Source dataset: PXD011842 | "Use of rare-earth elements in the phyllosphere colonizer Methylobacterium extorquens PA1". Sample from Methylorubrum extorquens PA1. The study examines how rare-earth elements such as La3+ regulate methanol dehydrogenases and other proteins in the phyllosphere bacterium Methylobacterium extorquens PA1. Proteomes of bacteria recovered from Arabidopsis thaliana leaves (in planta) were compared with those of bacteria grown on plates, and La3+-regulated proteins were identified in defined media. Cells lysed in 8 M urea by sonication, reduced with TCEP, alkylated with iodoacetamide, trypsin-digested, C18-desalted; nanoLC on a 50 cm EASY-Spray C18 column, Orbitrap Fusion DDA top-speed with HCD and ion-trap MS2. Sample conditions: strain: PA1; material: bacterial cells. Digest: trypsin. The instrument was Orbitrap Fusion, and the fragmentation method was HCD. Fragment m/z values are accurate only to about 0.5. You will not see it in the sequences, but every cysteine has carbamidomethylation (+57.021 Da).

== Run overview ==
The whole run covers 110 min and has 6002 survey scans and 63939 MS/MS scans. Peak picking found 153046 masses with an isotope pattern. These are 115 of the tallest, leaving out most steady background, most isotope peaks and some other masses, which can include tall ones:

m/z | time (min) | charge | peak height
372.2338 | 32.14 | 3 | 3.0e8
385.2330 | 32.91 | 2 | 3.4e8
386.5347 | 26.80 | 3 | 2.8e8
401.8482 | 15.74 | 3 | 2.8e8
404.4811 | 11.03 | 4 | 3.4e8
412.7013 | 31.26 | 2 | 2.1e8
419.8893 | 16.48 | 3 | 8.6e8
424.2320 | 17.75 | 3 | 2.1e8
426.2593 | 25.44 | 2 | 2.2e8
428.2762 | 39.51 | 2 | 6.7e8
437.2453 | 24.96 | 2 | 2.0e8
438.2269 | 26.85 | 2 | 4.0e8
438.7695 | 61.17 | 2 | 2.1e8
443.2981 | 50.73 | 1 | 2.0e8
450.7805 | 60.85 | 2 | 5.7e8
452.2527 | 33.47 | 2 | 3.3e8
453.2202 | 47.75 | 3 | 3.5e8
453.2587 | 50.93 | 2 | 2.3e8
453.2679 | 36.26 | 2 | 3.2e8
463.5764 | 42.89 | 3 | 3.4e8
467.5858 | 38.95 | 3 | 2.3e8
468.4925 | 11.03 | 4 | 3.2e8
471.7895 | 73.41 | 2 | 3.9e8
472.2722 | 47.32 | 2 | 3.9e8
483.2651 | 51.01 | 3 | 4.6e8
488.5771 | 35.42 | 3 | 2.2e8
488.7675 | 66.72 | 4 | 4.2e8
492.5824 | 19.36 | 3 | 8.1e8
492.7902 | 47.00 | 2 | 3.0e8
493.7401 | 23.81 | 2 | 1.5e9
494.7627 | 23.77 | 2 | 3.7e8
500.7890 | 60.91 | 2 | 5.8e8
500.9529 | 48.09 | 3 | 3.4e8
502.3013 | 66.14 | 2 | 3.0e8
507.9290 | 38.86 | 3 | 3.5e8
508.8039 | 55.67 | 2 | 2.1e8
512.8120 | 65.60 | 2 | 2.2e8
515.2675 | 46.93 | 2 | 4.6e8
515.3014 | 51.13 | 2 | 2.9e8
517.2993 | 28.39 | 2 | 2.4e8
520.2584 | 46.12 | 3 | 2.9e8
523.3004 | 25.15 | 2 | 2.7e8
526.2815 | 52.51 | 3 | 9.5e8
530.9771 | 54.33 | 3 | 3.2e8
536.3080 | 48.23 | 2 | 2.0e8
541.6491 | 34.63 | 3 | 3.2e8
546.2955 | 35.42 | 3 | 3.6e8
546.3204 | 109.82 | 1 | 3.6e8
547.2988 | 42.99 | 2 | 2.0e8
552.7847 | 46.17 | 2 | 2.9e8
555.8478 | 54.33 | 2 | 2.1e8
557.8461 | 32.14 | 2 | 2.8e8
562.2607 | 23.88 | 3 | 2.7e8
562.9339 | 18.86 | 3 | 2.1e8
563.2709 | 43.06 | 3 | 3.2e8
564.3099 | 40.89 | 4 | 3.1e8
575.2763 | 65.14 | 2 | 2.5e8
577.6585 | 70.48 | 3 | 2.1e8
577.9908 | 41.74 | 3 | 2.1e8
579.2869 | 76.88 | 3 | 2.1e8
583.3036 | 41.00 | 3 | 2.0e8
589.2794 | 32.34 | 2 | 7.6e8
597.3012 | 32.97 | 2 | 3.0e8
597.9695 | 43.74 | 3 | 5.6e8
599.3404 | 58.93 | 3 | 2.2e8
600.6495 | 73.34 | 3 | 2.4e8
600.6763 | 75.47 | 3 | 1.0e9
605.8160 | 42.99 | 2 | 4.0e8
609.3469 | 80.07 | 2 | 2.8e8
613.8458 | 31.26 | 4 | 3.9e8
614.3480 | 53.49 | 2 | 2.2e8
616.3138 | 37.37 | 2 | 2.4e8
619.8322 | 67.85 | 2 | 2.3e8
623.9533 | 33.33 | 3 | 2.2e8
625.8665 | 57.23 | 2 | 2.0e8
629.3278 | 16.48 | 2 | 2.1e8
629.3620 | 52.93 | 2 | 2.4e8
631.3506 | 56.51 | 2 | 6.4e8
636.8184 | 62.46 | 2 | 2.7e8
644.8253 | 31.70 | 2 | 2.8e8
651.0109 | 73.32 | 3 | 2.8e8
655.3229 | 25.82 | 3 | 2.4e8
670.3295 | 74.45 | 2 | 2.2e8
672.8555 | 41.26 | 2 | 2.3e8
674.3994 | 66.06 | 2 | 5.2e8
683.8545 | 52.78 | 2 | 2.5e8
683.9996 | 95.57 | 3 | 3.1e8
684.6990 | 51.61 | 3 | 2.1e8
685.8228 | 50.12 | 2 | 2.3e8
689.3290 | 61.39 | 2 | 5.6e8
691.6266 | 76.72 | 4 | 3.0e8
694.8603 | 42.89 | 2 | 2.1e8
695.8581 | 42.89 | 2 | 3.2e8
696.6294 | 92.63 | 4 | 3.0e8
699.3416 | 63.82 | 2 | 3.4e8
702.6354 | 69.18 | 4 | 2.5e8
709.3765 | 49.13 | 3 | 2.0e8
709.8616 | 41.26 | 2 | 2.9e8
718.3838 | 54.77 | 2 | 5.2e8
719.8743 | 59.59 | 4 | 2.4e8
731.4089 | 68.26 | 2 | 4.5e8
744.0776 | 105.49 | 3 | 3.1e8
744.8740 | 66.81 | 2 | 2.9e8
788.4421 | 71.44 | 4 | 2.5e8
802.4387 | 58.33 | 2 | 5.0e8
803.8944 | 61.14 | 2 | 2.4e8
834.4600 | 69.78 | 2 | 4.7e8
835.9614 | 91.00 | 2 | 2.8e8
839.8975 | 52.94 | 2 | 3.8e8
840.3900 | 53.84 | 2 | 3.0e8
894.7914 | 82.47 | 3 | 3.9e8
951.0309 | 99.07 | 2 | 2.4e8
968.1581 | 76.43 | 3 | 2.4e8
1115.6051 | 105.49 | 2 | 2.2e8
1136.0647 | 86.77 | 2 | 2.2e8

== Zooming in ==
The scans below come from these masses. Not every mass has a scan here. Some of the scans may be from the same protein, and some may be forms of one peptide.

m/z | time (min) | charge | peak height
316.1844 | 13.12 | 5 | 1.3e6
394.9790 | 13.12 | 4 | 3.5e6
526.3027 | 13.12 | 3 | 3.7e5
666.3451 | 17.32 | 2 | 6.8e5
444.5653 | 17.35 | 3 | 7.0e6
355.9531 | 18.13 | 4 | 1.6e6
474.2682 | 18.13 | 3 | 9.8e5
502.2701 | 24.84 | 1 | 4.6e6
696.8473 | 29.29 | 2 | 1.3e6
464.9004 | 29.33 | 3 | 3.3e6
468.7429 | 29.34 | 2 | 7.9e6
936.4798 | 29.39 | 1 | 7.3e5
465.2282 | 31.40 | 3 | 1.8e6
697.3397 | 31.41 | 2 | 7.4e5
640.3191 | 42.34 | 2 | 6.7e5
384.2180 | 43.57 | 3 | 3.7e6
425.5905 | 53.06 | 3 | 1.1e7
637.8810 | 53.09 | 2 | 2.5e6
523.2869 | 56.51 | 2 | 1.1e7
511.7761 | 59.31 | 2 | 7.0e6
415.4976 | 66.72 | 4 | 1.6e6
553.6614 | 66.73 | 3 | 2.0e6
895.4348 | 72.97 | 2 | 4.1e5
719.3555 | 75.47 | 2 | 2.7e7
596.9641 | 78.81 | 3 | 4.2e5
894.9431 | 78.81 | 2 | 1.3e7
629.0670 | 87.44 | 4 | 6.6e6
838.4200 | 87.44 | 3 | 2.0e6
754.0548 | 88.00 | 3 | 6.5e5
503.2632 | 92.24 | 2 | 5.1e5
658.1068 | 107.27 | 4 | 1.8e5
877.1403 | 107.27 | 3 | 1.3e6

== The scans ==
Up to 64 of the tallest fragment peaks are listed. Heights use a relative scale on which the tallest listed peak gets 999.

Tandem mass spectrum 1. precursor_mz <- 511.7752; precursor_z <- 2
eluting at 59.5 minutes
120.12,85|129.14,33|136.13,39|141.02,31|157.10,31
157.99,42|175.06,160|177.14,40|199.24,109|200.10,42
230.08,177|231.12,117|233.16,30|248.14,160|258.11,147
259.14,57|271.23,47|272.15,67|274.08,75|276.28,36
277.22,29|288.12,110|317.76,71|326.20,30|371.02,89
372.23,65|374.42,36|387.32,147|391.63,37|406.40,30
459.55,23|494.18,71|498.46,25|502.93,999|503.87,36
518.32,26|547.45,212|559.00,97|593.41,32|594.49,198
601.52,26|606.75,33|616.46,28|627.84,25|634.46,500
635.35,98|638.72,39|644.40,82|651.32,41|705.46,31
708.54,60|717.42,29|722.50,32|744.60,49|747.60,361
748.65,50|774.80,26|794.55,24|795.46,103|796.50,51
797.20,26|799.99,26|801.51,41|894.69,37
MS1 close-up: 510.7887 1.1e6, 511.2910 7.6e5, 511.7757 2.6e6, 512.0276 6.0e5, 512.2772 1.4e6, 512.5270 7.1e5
Peak annotations: 175.06 y1, 288.12 y2, 387.32 y3, 547.45 y4, 634.46 y5, 747.60 y6, 894.69 y7, 276.28 b2, 157.10 y1-H2O, 271.23 y2-NH3, 616.46 y5-H2O, 258.11 b2-H2O, 717.42 b6-H2O, 248.14 a2, 502.93 precursor-H2O++, 120.12 imm F, 635.35 y5 isotope, 748.65 y6 isotope
Proposed sequence: QFLSCVLR - 99%
Protein: Phosphoenolpyruvate carboxylase (ppc, A0A1S1P929, Methylorubrum extorquens)

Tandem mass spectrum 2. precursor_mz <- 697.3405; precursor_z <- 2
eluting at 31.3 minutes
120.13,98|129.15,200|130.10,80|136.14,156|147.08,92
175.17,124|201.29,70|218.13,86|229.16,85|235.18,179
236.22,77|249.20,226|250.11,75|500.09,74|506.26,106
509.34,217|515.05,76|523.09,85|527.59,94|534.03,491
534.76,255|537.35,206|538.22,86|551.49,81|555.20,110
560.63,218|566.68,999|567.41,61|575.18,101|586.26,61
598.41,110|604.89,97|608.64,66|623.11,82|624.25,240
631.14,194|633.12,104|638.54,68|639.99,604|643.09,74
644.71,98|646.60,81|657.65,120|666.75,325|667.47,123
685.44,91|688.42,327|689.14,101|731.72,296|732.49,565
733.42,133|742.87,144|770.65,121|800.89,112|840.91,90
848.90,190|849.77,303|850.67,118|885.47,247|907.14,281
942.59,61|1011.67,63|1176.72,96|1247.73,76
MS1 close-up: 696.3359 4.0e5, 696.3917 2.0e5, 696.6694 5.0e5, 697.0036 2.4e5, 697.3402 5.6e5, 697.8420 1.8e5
Peak annotations: 147.08 y1, 218.13 y2, 509.34 y5, 624.25 y6, 639.99 y12++, 586.26 b5, 885.47 b8, 942.59 b9, 1176.72 b11, 1247.73 b12, 129.15 y1-H2O, 201.29 y2-NH3, 1011.67 b10-H2O, 688.42 precursor-H2O++, 120.13 imm F
Proposed sequence: DQGREALN[Deamidated]GSFAK - 98%
Protein: Phosphoenolpyruvate carboxylase (ppc, A0A1S1P929, Methylorubrum extorquens)

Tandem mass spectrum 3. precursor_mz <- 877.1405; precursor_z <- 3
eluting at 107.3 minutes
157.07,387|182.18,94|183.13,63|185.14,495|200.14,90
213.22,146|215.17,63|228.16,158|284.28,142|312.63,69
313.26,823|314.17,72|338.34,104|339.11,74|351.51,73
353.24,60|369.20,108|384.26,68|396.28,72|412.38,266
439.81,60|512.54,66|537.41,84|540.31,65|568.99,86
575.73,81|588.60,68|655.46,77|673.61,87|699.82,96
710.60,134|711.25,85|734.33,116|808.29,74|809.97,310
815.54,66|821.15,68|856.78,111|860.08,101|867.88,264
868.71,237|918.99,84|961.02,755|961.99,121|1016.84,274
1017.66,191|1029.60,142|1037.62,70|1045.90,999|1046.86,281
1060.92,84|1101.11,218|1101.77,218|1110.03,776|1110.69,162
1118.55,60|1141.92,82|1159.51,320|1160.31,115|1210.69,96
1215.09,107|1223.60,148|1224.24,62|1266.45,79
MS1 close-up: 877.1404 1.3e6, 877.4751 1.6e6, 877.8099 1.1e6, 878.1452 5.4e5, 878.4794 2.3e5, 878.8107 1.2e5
Peak annotations: 673.61 y12++, 867.88 y15++, 1045.90 y18++, 1110.03 y19++, 1223.60 y21++, 185.14 b2, 313.26 b3, 412.38 b4, 540.31 b5, 710.60 b7, 1029.60 y9-NH3, 384.26 a4, 157.07 a2 or y1-H2O, 1159.51 y10 or y20++
Proposed sequence: ALQVQGIWFQLVSIAEQNAAMRR - 90%
Protein: Phosphoenolpyruvate carboxylase (ppc, A0A1S1P929, Methylorubrum extorquens)

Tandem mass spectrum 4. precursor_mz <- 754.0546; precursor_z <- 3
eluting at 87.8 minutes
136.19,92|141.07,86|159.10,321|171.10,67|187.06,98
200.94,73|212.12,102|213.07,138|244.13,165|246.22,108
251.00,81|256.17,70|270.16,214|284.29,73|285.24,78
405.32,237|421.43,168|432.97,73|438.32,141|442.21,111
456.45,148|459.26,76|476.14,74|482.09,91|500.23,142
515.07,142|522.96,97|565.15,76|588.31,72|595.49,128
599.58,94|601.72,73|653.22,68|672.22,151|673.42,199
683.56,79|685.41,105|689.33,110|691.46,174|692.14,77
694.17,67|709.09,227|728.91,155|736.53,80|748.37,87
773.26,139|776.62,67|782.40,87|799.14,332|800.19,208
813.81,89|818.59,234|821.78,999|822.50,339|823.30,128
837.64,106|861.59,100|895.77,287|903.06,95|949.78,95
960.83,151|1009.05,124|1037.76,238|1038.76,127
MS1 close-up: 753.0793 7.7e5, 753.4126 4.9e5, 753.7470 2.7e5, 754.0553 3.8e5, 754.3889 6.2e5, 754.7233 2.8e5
Peak annotations: 773.26 y14++, 821.78 y15++, 903.06 y16++, 960.83 y17++, 1009.05 y18++, 1037.76 y19++, 692.14 y19+++, 187.06 b2, 244.13 b3, 171.10 b4++, 799.14 b16-H2O++, 159.10 a2, 748.37 precursor-H2O+++, 136.19 imm Y
Proposed sequence: SVGPDYPSADGLINDLRTLEK - 80%
Protein: Phosphoenolpyruvate carboxylase (ppc, A0A1S1P929, Methylorubrum extorquens), if the peptide is right

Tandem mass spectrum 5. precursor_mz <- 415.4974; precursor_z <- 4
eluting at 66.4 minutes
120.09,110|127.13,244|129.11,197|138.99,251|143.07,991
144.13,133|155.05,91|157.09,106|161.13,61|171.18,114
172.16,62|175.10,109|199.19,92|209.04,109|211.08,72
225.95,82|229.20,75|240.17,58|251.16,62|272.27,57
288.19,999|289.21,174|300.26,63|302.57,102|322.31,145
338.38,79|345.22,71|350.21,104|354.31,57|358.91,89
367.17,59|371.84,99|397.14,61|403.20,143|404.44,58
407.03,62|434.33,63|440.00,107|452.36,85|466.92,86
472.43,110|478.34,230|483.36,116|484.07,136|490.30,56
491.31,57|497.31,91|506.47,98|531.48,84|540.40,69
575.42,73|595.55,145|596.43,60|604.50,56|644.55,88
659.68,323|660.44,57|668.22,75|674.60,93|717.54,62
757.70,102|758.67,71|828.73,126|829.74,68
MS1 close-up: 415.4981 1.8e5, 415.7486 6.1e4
Peak annotations: 175.10 y1, 288.19 y2, 403.20 y3, 644.55 y5, 483.36 y8++, 497.31 y13+++, 171.18 b2, 157.09 y1-H2O, 143.07 a2, 531.48 y4 or y9-NH3++
Proposed sequence: GIGPQQIHALLKDLR - 99%
Protein: Phosphoenolpyruvate carboxylase (ppc, A0A1S1P929, Methylorubrum extorquens)

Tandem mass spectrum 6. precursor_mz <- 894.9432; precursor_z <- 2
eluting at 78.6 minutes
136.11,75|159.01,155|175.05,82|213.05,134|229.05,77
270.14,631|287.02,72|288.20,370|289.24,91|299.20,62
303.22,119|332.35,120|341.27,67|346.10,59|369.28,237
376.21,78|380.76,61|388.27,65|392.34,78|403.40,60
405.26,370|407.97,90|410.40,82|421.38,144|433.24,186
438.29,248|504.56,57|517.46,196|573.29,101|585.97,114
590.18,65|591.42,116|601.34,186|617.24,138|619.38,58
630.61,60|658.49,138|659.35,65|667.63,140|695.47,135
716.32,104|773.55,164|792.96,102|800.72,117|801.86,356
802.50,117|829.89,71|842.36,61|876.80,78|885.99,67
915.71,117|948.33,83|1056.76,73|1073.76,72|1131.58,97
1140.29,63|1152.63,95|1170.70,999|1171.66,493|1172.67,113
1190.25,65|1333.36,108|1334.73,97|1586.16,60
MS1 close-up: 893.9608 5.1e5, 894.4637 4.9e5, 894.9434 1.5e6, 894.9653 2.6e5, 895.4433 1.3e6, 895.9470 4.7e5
Peak annotations: 175.05 y1, 288.20 y2, 403.40 y3, 517.46 y4, 630.61 y5, 800.72 y7, 915.71 y8, 1073.76 y10, 1170.70 y11, 585.97 y11++, 667.63 y12++, 773.55 y14++, 801.86 y15++, 341.27 b4, 619.38 b6, 716.32 b7, 270.14 y2-H2O, 1056.76 y10-NH3, 1152.63 y11-H2O, 658.49 y12-H2O++, 438.29 b5-H2O, 601.34 b6-H2O, 591.42 a6, 885.99 precursor-H2O++, 136.11 imm Y, 1171.66 y11 isotope
Proposed sequence: SVGPDYPSADGLINDLR - 99%
Protein: Phosphoenolpyruvate carboxylase (ppc, A0A1S1P929, Methylorubrum extorquens)

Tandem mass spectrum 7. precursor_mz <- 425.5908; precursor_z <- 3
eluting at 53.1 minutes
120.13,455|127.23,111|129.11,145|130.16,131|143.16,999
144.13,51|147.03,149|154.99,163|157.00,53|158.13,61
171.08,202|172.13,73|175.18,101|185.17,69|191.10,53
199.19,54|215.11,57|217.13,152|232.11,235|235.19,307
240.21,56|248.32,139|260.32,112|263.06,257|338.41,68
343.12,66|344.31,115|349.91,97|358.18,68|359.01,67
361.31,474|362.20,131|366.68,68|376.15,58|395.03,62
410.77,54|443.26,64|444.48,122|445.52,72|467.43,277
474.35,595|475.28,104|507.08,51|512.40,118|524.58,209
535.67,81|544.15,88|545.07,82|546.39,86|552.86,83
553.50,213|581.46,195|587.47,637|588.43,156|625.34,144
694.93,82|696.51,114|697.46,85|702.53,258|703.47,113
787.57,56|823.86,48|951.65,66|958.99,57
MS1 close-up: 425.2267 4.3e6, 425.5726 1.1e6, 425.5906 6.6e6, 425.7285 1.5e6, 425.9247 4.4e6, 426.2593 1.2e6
Peak annotations: 147.03 y1, 260.32 y2, 444.48 y4, 524.58 y9++, 552.86 y10++, 171.08 b2, 129.11 y1-H2O, 143.16 a2, 581.46 y5 or b6
Proposed sequence: GIGPQQIHALLK - 98%
Protein: Phosphoenolpyruvate carboxylase (ppc, A0A1S1P929, Methylorubrum extorquens)

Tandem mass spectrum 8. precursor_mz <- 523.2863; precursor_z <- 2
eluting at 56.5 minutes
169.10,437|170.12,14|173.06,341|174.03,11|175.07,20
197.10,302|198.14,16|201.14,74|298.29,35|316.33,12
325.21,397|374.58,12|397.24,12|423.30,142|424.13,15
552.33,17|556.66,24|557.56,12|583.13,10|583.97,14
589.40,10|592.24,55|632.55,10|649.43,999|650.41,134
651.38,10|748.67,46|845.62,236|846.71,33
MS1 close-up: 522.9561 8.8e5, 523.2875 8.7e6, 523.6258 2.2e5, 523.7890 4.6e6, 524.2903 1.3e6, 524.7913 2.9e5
Peak annotations: 175.07 y1, 423.30 y3, 649.43 y5, 325.21 y5++, 748.67 y6, 845.62 y7, 201.14 b2, 298.29 b3, 173.06 a2, 424.13 y3 isotope, 650.41 y5 isotope, 846.71 y7 isotope
Proposed sequence: SLPVPETFR - 99%
Protein: Phosphoenolpyruvate carboxylase (ppc, A0A1S1P929, Methylorubrum extorquens)

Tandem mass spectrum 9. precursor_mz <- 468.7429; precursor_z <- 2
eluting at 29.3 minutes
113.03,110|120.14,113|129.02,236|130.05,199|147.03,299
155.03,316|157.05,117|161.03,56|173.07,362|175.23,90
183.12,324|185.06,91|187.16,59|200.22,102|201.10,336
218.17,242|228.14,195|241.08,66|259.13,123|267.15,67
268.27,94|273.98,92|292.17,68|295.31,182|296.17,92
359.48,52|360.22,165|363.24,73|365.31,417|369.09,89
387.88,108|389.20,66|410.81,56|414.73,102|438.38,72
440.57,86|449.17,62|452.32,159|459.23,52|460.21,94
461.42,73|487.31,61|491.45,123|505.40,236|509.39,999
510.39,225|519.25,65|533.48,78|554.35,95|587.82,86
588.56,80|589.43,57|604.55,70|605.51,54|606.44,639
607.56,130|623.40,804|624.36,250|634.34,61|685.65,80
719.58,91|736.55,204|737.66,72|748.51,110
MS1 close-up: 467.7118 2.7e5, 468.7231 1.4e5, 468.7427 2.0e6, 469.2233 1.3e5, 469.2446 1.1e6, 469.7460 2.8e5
Peak annotations: 218.17 y2, 365.31 y3, 452.32 y4, 509.39 y5, 623.40 y6, 736.55 y7, 201.10 b2, 200.22 y2-H2O, 183.12 b2-H2O, 554.35 b6-H2O, 173.07 a2, 120.14 imm F, 510.39 y5 isotope, 624.36 y6 isotope, 737.66 y7 isotope
Proposed sequence: EALNGSFAK - 99%
Protein: Phosphoenolpyruvate carboxylase (ppc, A0A1S1P929, Methylorubrum extorquens)

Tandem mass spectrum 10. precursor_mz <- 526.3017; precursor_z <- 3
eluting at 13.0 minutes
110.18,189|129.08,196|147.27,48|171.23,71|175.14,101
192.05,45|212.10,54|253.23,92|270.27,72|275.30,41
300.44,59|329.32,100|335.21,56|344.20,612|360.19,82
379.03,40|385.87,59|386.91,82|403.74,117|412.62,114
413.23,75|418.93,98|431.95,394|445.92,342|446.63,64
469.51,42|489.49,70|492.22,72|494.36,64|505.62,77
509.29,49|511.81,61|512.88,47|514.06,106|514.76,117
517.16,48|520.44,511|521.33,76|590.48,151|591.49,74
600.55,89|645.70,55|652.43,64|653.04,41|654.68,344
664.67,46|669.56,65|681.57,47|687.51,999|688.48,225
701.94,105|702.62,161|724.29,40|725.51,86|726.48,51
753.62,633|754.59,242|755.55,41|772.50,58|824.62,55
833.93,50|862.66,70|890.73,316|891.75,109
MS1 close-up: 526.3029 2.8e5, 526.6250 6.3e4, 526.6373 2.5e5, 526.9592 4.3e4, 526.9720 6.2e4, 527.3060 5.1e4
Peak annotations: 175.14 y1, 489.49 y4, 590.48 y5, 687.51 y6, 344.20 y6++, 824.62 y7, 654.68 y12++, 270.27 b2, 753.62 b7, 890.73 b8, 445.92 b8++, 494.36 b9++, 701.94 b13++, 669.56 y6-H2O, 253.23 b2-NH3, 600.55 b11-H2O++, 520.44 precursor-H2O+++, 110.18 imm H, 591.49 y5 isotope, 688.48 y6 isotope, 754.59 b7 isotope, 891.75 b8 isotope
Proposed sequence: IRPTITAHPTEGKR - 99%
Protein: Phosphoenolpyruvate carboxylase (ppc, A0A1S1P929, Methylorubrum extorquens)

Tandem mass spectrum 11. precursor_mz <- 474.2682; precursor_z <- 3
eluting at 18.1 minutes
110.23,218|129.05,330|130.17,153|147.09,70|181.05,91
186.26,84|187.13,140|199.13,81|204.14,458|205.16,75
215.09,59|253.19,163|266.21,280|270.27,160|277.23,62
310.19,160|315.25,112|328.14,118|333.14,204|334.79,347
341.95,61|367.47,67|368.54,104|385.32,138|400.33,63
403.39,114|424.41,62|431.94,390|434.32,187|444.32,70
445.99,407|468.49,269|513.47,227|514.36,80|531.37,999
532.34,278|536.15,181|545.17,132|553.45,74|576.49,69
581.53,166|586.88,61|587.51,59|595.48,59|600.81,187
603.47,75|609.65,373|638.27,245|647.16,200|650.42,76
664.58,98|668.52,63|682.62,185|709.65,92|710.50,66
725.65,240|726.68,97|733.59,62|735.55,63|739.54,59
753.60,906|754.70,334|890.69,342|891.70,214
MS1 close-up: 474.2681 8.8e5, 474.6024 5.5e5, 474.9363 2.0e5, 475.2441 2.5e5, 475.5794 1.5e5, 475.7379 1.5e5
Against scan 10, this peptide measures about 156.10 Da lighter. Shared peaks include scan 10's b2, b7, b8 and b8++. Shifted by that mass, divided by the ion's charge: scan 10's y5 to 434.32 (y4 here), y6 to 531.37 (y5 here), y7 to 668.52 (y6 here), y12++ to 576.49 (y11++ here).
Peak annotations: 204.14 y2, 434.32 y4, 531.37 y5, 668.52 y6, 334.79 y6++, 739.54 y7, 576.49 y11++, 270.27 b2, 367.47 b3, 581.53 b5, 682.62 b6, 341.95 b6++, 753.60 b7, 890.69 b8, 445.99 b8++, 545.17 b10++, 609.65 b11++, 638.27 b12++, 186.26 y2-H2O, 315.25 y3-H2O, 513.47 y5-H2O, 650.42 y6-H2O, 664.58 b6-H2O, 735.55 b7-H2O, 368.54 b7-H2O++, 536.15 b10-H2O++, 110.23 imm H, 532.34 y5 isotope, 754.70 b7 isotope, 891.70 b8 isotope
Proposed sequence: IRPTITAHPTEGK - 99%
Protein: Phosphoenolpyruvate carboxylase (ppc, A0A1S1P929, Methylorubrum extorquens)

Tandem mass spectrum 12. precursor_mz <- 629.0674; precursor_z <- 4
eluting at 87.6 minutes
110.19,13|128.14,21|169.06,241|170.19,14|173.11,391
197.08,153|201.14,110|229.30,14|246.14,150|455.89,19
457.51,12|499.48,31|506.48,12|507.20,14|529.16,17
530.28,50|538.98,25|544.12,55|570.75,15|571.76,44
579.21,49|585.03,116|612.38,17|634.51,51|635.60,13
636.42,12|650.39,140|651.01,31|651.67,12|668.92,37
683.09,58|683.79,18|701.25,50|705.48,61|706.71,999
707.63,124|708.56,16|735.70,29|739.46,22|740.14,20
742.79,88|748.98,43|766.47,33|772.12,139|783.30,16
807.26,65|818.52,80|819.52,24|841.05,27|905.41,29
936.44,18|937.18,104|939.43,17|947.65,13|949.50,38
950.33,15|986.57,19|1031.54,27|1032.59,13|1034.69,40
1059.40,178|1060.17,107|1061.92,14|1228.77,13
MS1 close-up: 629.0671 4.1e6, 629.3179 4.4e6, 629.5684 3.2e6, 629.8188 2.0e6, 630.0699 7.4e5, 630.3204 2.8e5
Peak annotations: 246.14 y2, 634.51 y6, 705.48 y7, 818.52 y8, 949.50 y9, 544.12 y10++, 1059.40 y19++, 706.71 y19+++, 772.12 y21+++, 201.14 b2, 905.41 b16++, 937.18 y17-H2O++, 173.11 a2, 635.60 y6 isotope, 819.52 y8 isotope, 950.33 y9 isotope
Proposed sequence: SLPVPETFRSELAHMLAESGDAR - 99%
Protein: Phosphoenolpyruvate carboxylase (ppc, A0A1S1P929, Methylorubrum extorquens)

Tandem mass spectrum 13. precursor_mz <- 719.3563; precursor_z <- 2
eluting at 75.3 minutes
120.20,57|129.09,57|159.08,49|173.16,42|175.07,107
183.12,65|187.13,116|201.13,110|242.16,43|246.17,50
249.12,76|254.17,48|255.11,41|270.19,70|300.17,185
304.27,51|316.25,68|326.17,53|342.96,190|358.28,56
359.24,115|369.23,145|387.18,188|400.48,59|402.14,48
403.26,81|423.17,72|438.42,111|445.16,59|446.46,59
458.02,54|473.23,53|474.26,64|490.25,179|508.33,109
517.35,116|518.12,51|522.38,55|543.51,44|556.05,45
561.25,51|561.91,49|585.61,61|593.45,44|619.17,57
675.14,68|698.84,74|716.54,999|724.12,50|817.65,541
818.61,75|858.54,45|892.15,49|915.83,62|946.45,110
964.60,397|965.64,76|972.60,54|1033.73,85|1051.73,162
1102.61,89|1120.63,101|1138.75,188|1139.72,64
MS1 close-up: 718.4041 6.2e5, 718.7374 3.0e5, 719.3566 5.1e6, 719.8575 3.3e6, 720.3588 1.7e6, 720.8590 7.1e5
Peak annotations: 175.07 y1, 246.17 y2, 490.25 y4, 716.54 y6, 817.65 y7, 964.60 y8, 1051.73 y9, 1138.75 y10, 187.13 b2, 300.17 b3, 387.18 b4, 474.26 b5, 473.23 y4-NH3, 946.45 y8-H2O, 517.35 y9-H2O++, 1120.63 y10-H2O, 369.23 b4-H2O, 159.08 a2, 593.45 a6, 359.24 y3 or a4, 120.20 imm F, 818.61 y7 isotope, 965.64 y8 isotope, 1139.72 y10 isotope
Proposed sequence: ADISSFTPEMLAR - 99%
Protein: Phosphoenolpyruvate carboxylase (ppc, A0A1S1P929, Methylorubrum extorquens)

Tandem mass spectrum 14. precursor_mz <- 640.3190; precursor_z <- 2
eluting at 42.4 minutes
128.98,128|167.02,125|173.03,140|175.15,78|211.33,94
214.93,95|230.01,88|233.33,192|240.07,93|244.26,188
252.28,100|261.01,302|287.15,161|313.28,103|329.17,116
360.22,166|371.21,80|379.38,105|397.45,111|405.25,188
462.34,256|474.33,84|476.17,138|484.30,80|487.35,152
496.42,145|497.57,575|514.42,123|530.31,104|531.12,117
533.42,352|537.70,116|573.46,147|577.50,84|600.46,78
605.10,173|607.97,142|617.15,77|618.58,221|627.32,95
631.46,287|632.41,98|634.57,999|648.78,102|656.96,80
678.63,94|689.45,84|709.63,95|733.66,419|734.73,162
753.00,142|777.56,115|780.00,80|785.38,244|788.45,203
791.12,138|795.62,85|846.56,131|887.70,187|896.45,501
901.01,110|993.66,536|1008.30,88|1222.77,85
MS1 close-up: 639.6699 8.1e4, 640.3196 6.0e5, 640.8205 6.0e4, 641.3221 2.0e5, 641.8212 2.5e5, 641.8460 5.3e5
Peak annotations: 175.15 y1, 462.34 y4, 533.42 y5, 634.57 y6, 733.66 y7, 896.45 y8, 993.66 y9, 497.57 y9++, 173.03 b2, 287.15 b3, 530.31 b5-NH3, 631.46 precursor-H2O++, 734.73 y7 isotope
Proposed sequence: DGNPYVTASVTR - 99%
Protein: Phosphoenolpyruvate carboxylase (ppc, A0A1S1P929, Methylorubrum extorquens)

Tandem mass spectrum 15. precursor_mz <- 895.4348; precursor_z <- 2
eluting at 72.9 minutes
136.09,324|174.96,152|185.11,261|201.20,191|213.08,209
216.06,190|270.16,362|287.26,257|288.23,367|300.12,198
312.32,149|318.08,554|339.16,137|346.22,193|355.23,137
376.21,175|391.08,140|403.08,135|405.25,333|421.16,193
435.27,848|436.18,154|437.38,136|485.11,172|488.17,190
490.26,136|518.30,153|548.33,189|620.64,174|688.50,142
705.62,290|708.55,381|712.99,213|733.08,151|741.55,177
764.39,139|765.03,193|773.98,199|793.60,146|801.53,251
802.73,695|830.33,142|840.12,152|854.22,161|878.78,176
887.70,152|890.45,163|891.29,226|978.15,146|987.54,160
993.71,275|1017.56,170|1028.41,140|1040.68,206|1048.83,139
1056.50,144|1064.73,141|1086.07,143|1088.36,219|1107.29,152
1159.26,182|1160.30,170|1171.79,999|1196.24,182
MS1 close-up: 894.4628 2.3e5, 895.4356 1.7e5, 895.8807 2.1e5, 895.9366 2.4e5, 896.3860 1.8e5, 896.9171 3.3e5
Against scan 6, the neutral mass is about 0.98 Da heavier. Recurring here: scan 6's y1, y2, y3 and y14++.
Peak annotations: 174.96 y1, 288.23 y2, 403.08 y3, 518.30 y4, 801.53 y7, 987.54 y9, 1171.79 y11, 773.98 y14++, 802.73 y15++, 270.16 y2-H2O, 1028.41 b11-H2O, 216.06 a3, 688.50 a7, 136.09 imm Y
Proposed sequence: SVGPDYPSADGLIN[Deamidated]DLR - 98%
Protein: Phosphoenolpyruvate carboxylase (ppc, A0A1S1P929, Methylorubrum extorquens)

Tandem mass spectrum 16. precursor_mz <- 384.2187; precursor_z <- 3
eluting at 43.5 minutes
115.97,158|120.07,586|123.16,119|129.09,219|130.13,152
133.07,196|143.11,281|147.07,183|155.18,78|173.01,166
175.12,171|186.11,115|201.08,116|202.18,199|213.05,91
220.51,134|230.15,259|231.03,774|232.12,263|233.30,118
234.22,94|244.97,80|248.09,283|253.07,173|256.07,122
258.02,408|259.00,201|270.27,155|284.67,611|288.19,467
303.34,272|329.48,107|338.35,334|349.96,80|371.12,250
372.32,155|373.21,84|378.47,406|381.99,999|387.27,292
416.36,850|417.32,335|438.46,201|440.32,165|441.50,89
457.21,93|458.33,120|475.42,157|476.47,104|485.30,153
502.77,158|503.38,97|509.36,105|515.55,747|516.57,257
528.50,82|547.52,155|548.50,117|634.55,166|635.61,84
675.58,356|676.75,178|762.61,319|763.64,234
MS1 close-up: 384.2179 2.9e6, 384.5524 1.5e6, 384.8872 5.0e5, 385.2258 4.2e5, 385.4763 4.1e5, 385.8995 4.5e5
Relative to scan 1, the neutral mass is about 128.10 Da heavier. Shifted by that mass: scan 1's y1 to 303.34 (y2 here), y2 to 416.36 (y3 here), y3 to 515.55 (y4 here), y4 to 675.58 (y5 here), y5 to 762.61 (y6 here).
Peak annotations: 303.34 y2, 416.36 y3, 515.55 y4, 675.58 y5, 338.35 y5++, 762.61 y6, 381.99 y6++, 438.46 y7++, 378.47 precursor-H2O+++, 120.07 imm F, 417.32 y3 isotope, 516.57 y4 isotope, 676.75 y5 isotope
Proposed sequence: QFLSCVLRK - 99%
Protein: Phosphoenolpyruvate carboxylase (ppc, A0A1S1P929, Methylorubrum extorquens)

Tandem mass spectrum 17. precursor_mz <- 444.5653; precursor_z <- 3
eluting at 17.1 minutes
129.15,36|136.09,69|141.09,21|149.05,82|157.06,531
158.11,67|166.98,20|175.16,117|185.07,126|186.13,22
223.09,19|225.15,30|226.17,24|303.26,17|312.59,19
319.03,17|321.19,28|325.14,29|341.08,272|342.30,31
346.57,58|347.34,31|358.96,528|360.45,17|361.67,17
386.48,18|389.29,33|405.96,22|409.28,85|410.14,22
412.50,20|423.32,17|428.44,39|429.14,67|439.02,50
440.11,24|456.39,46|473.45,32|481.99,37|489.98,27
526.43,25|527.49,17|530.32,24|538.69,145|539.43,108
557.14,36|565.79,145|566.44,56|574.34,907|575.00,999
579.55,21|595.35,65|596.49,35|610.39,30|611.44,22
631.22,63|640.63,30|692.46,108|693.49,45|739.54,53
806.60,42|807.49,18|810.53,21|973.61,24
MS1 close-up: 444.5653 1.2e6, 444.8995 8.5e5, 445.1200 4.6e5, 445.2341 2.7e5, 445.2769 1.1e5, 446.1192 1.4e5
Peak annotations: 175.16 y1, 409.28 y3, 595.35 y5, 692.46 y6, 806.60 y7, 481.99 y8++, 538.69 y9++, 574.34 y10++, 185.07 b2, 526.43 b5, 579.55 b11++, 157.06 a2 or y1-H2O, 136.09 imm Y, 410.14 y3 isotope, 693.49 y6 isotope, 807.49 y7 isotope
Proposed sequence: AIANRNPGEAYR - 99%
Protein: Phosphoenolpyruvate carboxylase (ppc, A0A1S1P929, Methylorubrum extorquens)

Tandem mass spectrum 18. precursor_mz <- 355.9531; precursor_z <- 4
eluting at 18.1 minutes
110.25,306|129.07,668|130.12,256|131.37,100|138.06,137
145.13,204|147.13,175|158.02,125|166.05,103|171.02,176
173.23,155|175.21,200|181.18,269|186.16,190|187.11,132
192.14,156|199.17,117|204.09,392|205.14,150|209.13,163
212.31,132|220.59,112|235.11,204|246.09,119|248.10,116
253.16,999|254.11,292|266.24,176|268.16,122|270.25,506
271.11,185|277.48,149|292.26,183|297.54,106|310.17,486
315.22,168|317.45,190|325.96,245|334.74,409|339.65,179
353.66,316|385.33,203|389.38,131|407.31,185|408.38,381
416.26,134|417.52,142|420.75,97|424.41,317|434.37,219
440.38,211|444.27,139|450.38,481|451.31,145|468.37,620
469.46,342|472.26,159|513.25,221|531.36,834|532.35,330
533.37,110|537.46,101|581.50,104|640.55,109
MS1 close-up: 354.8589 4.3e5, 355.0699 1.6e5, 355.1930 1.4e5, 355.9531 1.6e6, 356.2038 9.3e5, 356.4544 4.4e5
The same neutral mass as scan 11, at another charge and at about the same time. Shared peaks include that scan's b2, b5, y2, y4, y5 and y6++.
Peak annotations: 147.13 y1, 204.09 y2, 434.37 y4, 531.36 y5, 334.74 y6++, 420.75 y8++, 270.25 b2, 468.37 b4, 581.50 b5, 186.16 y2-H2O, 315.22 y3-H2O, 416.26 y4-H2O, 450.38 b4-H2O, 440.38 a4, 110.25 imm H, 532.35 y5 isotope
Proposed sequence: IRPTITAHPTEGK - 99%
Protein: Phosphoenolpyruvate carboxylase (ppc, A0A1S1P929, Methylorubrum extorquens)

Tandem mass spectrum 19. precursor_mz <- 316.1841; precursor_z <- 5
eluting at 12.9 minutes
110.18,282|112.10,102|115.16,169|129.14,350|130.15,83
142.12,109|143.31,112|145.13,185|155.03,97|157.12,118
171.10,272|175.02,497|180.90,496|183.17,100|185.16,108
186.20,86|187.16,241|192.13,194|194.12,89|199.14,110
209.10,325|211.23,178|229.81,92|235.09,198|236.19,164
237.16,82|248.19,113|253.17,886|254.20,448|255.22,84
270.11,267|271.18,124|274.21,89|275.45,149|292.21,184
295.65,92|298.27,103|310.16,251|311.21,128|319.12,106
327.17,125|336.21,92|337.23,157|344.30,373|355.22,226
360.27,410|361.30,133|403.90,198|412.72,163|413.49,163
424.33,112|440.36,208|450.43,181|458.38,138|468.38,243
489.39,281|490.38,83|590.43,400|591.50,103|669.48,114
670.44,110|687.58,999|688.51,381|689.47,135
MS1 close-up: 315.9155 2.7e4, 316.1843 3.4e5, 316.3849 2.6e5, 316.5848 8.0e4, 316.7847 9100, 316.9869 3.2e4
The same neutral mass as scan 10, at another charge and at about the same time. The peaks in common include that scan's y1, y4, y5, y6 and y6++.
Peak annotations: 175.02 y1, 360.27 y3, 180.90 y3++, 489.39 y4, 590.43 y5, 687.58 y6, 344.30 y6++, 412.72 y7++, 468.38 b4, 669.48 y6-H2O, 110.18 imm H, 361.30 y3 isotope, 490.38 y4 isotope, 591.50 y5 isotope, 688.51 y6 isotope
Proposed sequence: IRPTITAHPTEGKR - 99%
Protein: Phosphoenolpyruvate carboxylase (ppc, A0A1S1P929, Methylorubrum extorquens)

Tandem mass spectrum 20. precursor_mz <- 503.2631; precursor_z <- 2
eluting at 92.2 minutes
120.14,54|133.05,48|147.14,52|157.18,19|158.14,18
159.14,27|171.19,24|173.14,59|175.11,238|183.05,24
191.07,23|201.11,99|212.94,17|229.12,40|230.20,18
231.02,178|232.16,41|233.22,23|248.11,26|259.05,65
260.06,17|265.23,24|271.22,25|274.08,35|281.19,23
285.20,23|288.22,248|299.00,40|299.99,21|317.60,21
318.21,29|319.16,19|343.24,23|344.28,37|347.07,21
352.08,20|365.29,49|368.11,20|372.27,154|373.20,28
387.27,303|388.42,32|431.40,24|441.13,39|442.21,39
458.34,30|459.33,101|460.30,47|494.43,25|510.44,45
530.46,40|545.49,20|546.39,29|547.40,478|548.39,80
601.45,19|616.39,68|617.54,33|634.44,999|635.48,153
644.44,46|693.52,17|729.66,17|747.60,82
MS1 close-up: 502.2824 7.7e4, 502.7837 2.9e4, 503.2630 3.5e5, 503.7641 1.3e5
Relative to scan 1, the neutral mass is about 17.02 Da lighter. Shared peaks include scan 1's y1, y2, y3, y4, y5 and y6. Shifted by that mass: that scan's b2 to 259.05.
Peak annotations: 175.11 y1, 288.22 y2, 387.27 y3, 547.40 y4, 634.44 y5, 747.60 y6, 259.05 b2, 372.27 b3, 459.33 b4, 271.22 y2-NH3, 616.39 y5-H2O, 231.02 a2, 344.28 a3, 120.14 imm F, 373.20 b3 isotope, 388.42 y3 isotope, 548.39 y4 isotope, 617.54 y5-H2O isotope, 635.48 y5 isotope
Proposed sequence: [Gln->pyro-Glu]-QFLSCVLR - 99%
Protein: Phosphoenolpyruvate carboxylase (ppc, A0A1S1P929, Methylorubrum extorquens)

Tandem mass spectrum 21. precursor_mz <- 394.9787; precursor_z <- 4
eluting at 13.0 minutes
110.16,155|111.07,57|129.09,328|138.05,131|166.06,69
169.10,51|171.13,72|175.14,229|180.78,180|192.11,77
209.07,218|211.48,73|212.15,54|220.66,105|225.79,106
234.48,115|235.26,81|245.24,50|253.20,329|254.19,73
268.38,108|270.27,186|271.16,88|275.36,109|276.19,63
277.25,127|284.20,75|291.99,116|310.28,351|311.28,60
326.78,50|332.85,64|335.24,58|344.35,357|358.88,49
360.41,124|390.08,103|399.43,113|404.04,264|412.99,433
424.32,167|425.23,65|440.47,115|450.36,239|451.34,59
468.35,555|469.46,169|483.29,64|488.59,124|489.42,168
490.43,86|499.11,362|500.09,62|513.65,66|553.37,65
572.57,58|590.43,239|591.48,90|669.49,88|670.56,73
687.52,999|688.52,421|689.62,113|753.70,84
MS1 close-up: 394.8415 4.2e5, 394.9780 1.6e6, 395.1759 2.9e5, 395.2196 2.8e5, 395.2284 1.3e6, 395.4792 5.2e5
Same neutral mass as scan 19, at another charge and at about the same time. The peaks in common include scan 19's y1, y3, y3++, y4, y5, y6, y6++ and y7++.
Peak annotations: 175.14 y1, 360.41 y3, 180.78 y3++, 489.42 y4, 245.24 y4++, 590.43 y5, 687.52 y6, 344.35 y6++, 412.99 y7++, 499.11 y9++, 270.27 b2, 468.35 b4, 753.70 b7, 669.49 y6-H2O, 450.36 b4-H2O, 110.16 imm H, 469.46 b4 isotope, 591.48 y5 isotope, 688.52 y6 isotope
Proposed sequence: IRPTITAHPTEGKR - 99%
Protein: Phosphoenolpyruvate carboxylase (ppc, A0A1S1P929, Methylorubrum extorquens)

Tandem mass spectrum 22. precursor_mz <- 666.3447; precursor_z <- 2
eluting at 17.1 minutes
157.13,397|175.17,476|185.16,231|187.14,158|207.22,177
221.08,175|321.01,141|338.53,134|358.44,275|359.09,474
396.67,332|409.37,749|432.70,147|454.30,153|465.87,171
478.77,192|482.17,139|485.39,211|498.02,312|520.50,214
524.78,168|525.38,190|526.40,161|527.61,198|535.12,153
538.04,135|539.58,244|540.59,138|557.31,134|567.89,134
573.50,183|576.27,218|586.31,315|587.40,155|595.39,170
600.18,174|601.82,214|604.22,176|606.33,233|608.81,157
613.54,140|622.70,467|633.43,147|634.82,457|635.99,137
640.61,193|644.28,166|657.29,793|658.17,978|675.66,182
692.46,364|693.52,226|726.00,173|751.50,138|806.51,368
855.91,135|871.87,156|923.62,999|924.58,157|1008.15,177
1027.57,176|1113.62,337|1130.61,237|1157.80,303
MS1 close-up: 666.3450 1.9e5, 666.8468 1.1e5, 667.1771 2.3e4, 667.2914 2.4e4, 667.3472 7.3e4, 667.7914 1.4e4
Same neutral mass as scan 17, at another charge and at about the same time. The peaks in common include scan 17's b2, b5, y1, y3, y5, y6 and y7.
Peak annotations: 175.17 y1, 409.37 y3, 595.39 y5, 692.46 y6, 806.51 y7, 185.16 b2, 526.40 b5, 640.61 b6, 923.62 b9, 498.02 b10++, 1157.80 b11, 1130.61 y10-NH3, 157.13 a2 or y1-H2O, 657.29 precursor-H2O++, 924.58 b9 isotope
Proposed sequence: AIANRNPGEAYR - 99%
Protein: Phosphoenolpyruvate carboxylase (ppc, A0A1S1P929, Methylorubrum extorquens)

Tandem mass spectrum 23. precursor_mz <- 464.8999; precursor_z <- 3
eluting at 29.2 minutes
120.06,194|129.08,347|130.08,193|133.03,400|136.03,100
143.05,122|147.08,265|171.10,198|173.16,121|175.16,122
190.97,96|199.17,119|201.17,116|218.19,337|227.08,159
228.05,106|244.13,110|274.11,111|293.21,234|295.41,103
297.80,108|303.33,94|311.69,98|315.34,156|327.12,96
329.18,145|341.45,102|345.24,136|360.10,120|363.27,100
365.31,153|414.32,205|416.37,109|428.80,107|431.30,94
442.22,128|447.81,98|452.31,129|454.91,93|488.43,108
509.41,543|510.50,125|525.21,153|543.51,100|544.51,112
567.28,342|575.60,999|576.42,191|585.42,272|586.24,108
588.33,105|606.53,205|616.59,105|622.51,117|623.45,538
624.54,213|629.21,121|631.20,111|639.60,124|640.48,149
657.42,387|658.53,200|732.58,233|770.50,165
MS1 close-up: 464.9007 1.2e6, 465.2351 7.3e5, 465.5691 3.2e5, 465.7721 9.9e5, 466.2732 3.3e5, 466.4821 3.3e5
Against scan 2, this peptide measures about 0.99 Da lighter. The peaks in common include scan 2's y2, y5 and y12++.
Peak annotations: 218.19 y2, 365.31 y3, 452.31 y4, 509.41 y5, 623.45 y6, 575.60 y11++, 639.60 y12++, 244.13 b2, 657.42 b6, 329.18 b6++, 770.50 b7, 588.33 b11++, 510.50 y5 isotope, 624.54 y6 isotope, 658.53 b6 isotope
Proposed sequence: DQGREALNGSFAK - 99%
Protein: Phosphoenolpyruvate carboxylase (ppc, A0A1S1P929, Methylorubrum extorquens)

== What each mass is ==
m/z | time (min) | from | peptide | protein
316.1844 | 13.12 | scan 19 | IRPTITAHPTEGKR | ppc
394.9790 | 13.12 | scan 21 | IRPTITAHPTEGKR | ppc
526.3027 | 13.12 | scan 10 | IRPTITAHPTEGKR | ppc
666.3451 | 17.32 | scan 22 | AIANRNPGEAYR | ppc
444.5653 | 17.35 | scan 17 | AIANRNPGEAYR | ppc
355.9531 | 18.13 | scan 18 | IRPTITAHPTEGK | ppc
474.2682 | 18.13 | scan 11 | IRPTITAHPTEGK | ppc
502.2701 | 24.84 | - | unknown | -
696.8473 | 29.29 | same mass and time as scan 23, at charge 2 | DQGREALNGSFAK | ppc
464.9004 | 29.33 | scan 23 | DQGREALNGSFAK | ppc
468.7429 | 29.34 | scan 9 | EALNGSFAK | ppc
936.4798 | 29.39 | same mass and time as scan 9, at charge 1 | EALNGSFAK | ppc
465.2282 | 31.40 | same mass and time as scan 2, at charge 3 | DQGREALN[Deamidated]GSFAK | ppc
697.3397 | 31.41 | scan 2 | DQGREALN[Deamidated]GSFAK | ppc
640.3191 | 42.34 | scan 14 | DGNPYVTASVTR | ppc
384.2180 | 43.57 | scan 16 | QFLSCVLRK | ppc
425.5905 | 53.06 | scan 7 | GIGPQQIHALLK | ppc
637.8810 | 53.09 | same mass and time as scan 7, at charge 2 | GIGPQQIHALLK | ppc
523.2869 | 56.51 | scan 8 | SLPVPETFR | ppc
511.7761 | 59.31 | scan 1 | QFLSCVLR | ppc
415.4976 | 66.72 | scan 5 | GIGPQQIHALLKDLR | ppc
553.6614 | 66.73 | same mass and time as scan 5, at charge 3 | GIGPQQIHALLKDLR | ppc
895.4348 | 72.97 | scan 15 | SVGPDYPSADGLIN[Deamidated]DLR | ppc
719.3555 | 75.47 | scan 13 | ADISSFTPEMLAR | ppc
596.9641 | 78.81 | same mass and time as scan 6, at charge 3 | SVGPDYPSADGLINDLR | ppc
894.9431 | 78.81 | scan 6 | SVGPDYPSADGLINDLR | ppc
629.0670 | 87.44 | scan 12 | SLPVPETFRSELAHMLAESGDAR | ppc
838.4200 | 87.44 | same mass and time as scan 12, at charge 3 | SLPVPETFRSELAHMLAESGDAR | ppc
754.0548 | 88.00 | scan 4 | SVGPDYPSADGLINDLRTLEK (uncertain) | ppc, if the peptide is right
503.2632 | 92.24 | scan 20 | [Gln->pyro-Glu]-QFLSCVLR | ppc
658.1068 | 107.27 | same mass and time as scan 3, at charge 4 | ALQVQGIWFQLVSIAEQNAAMRR | ppc
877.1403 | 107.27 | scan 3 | ALQVQGIWFQLVSIAEQNAAMRR | ppc

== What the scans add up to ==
- Scans 1, 2, 3, 5, 6, 7, 8, 9, 10, 11, 12, 13, 14, 15, 16, 17, 18, 19, 20, 21, 22 and 23: 15 peptides of Phosphoenolpyruvate carboxylase (ppc, A0A1S1P929, Methylorubrum extorquens). These scans cover residues 57-92, 99-111, 120-148, 258-269, 300-343 and 356-372 of its 922 residues. Scan 4 may belong here too.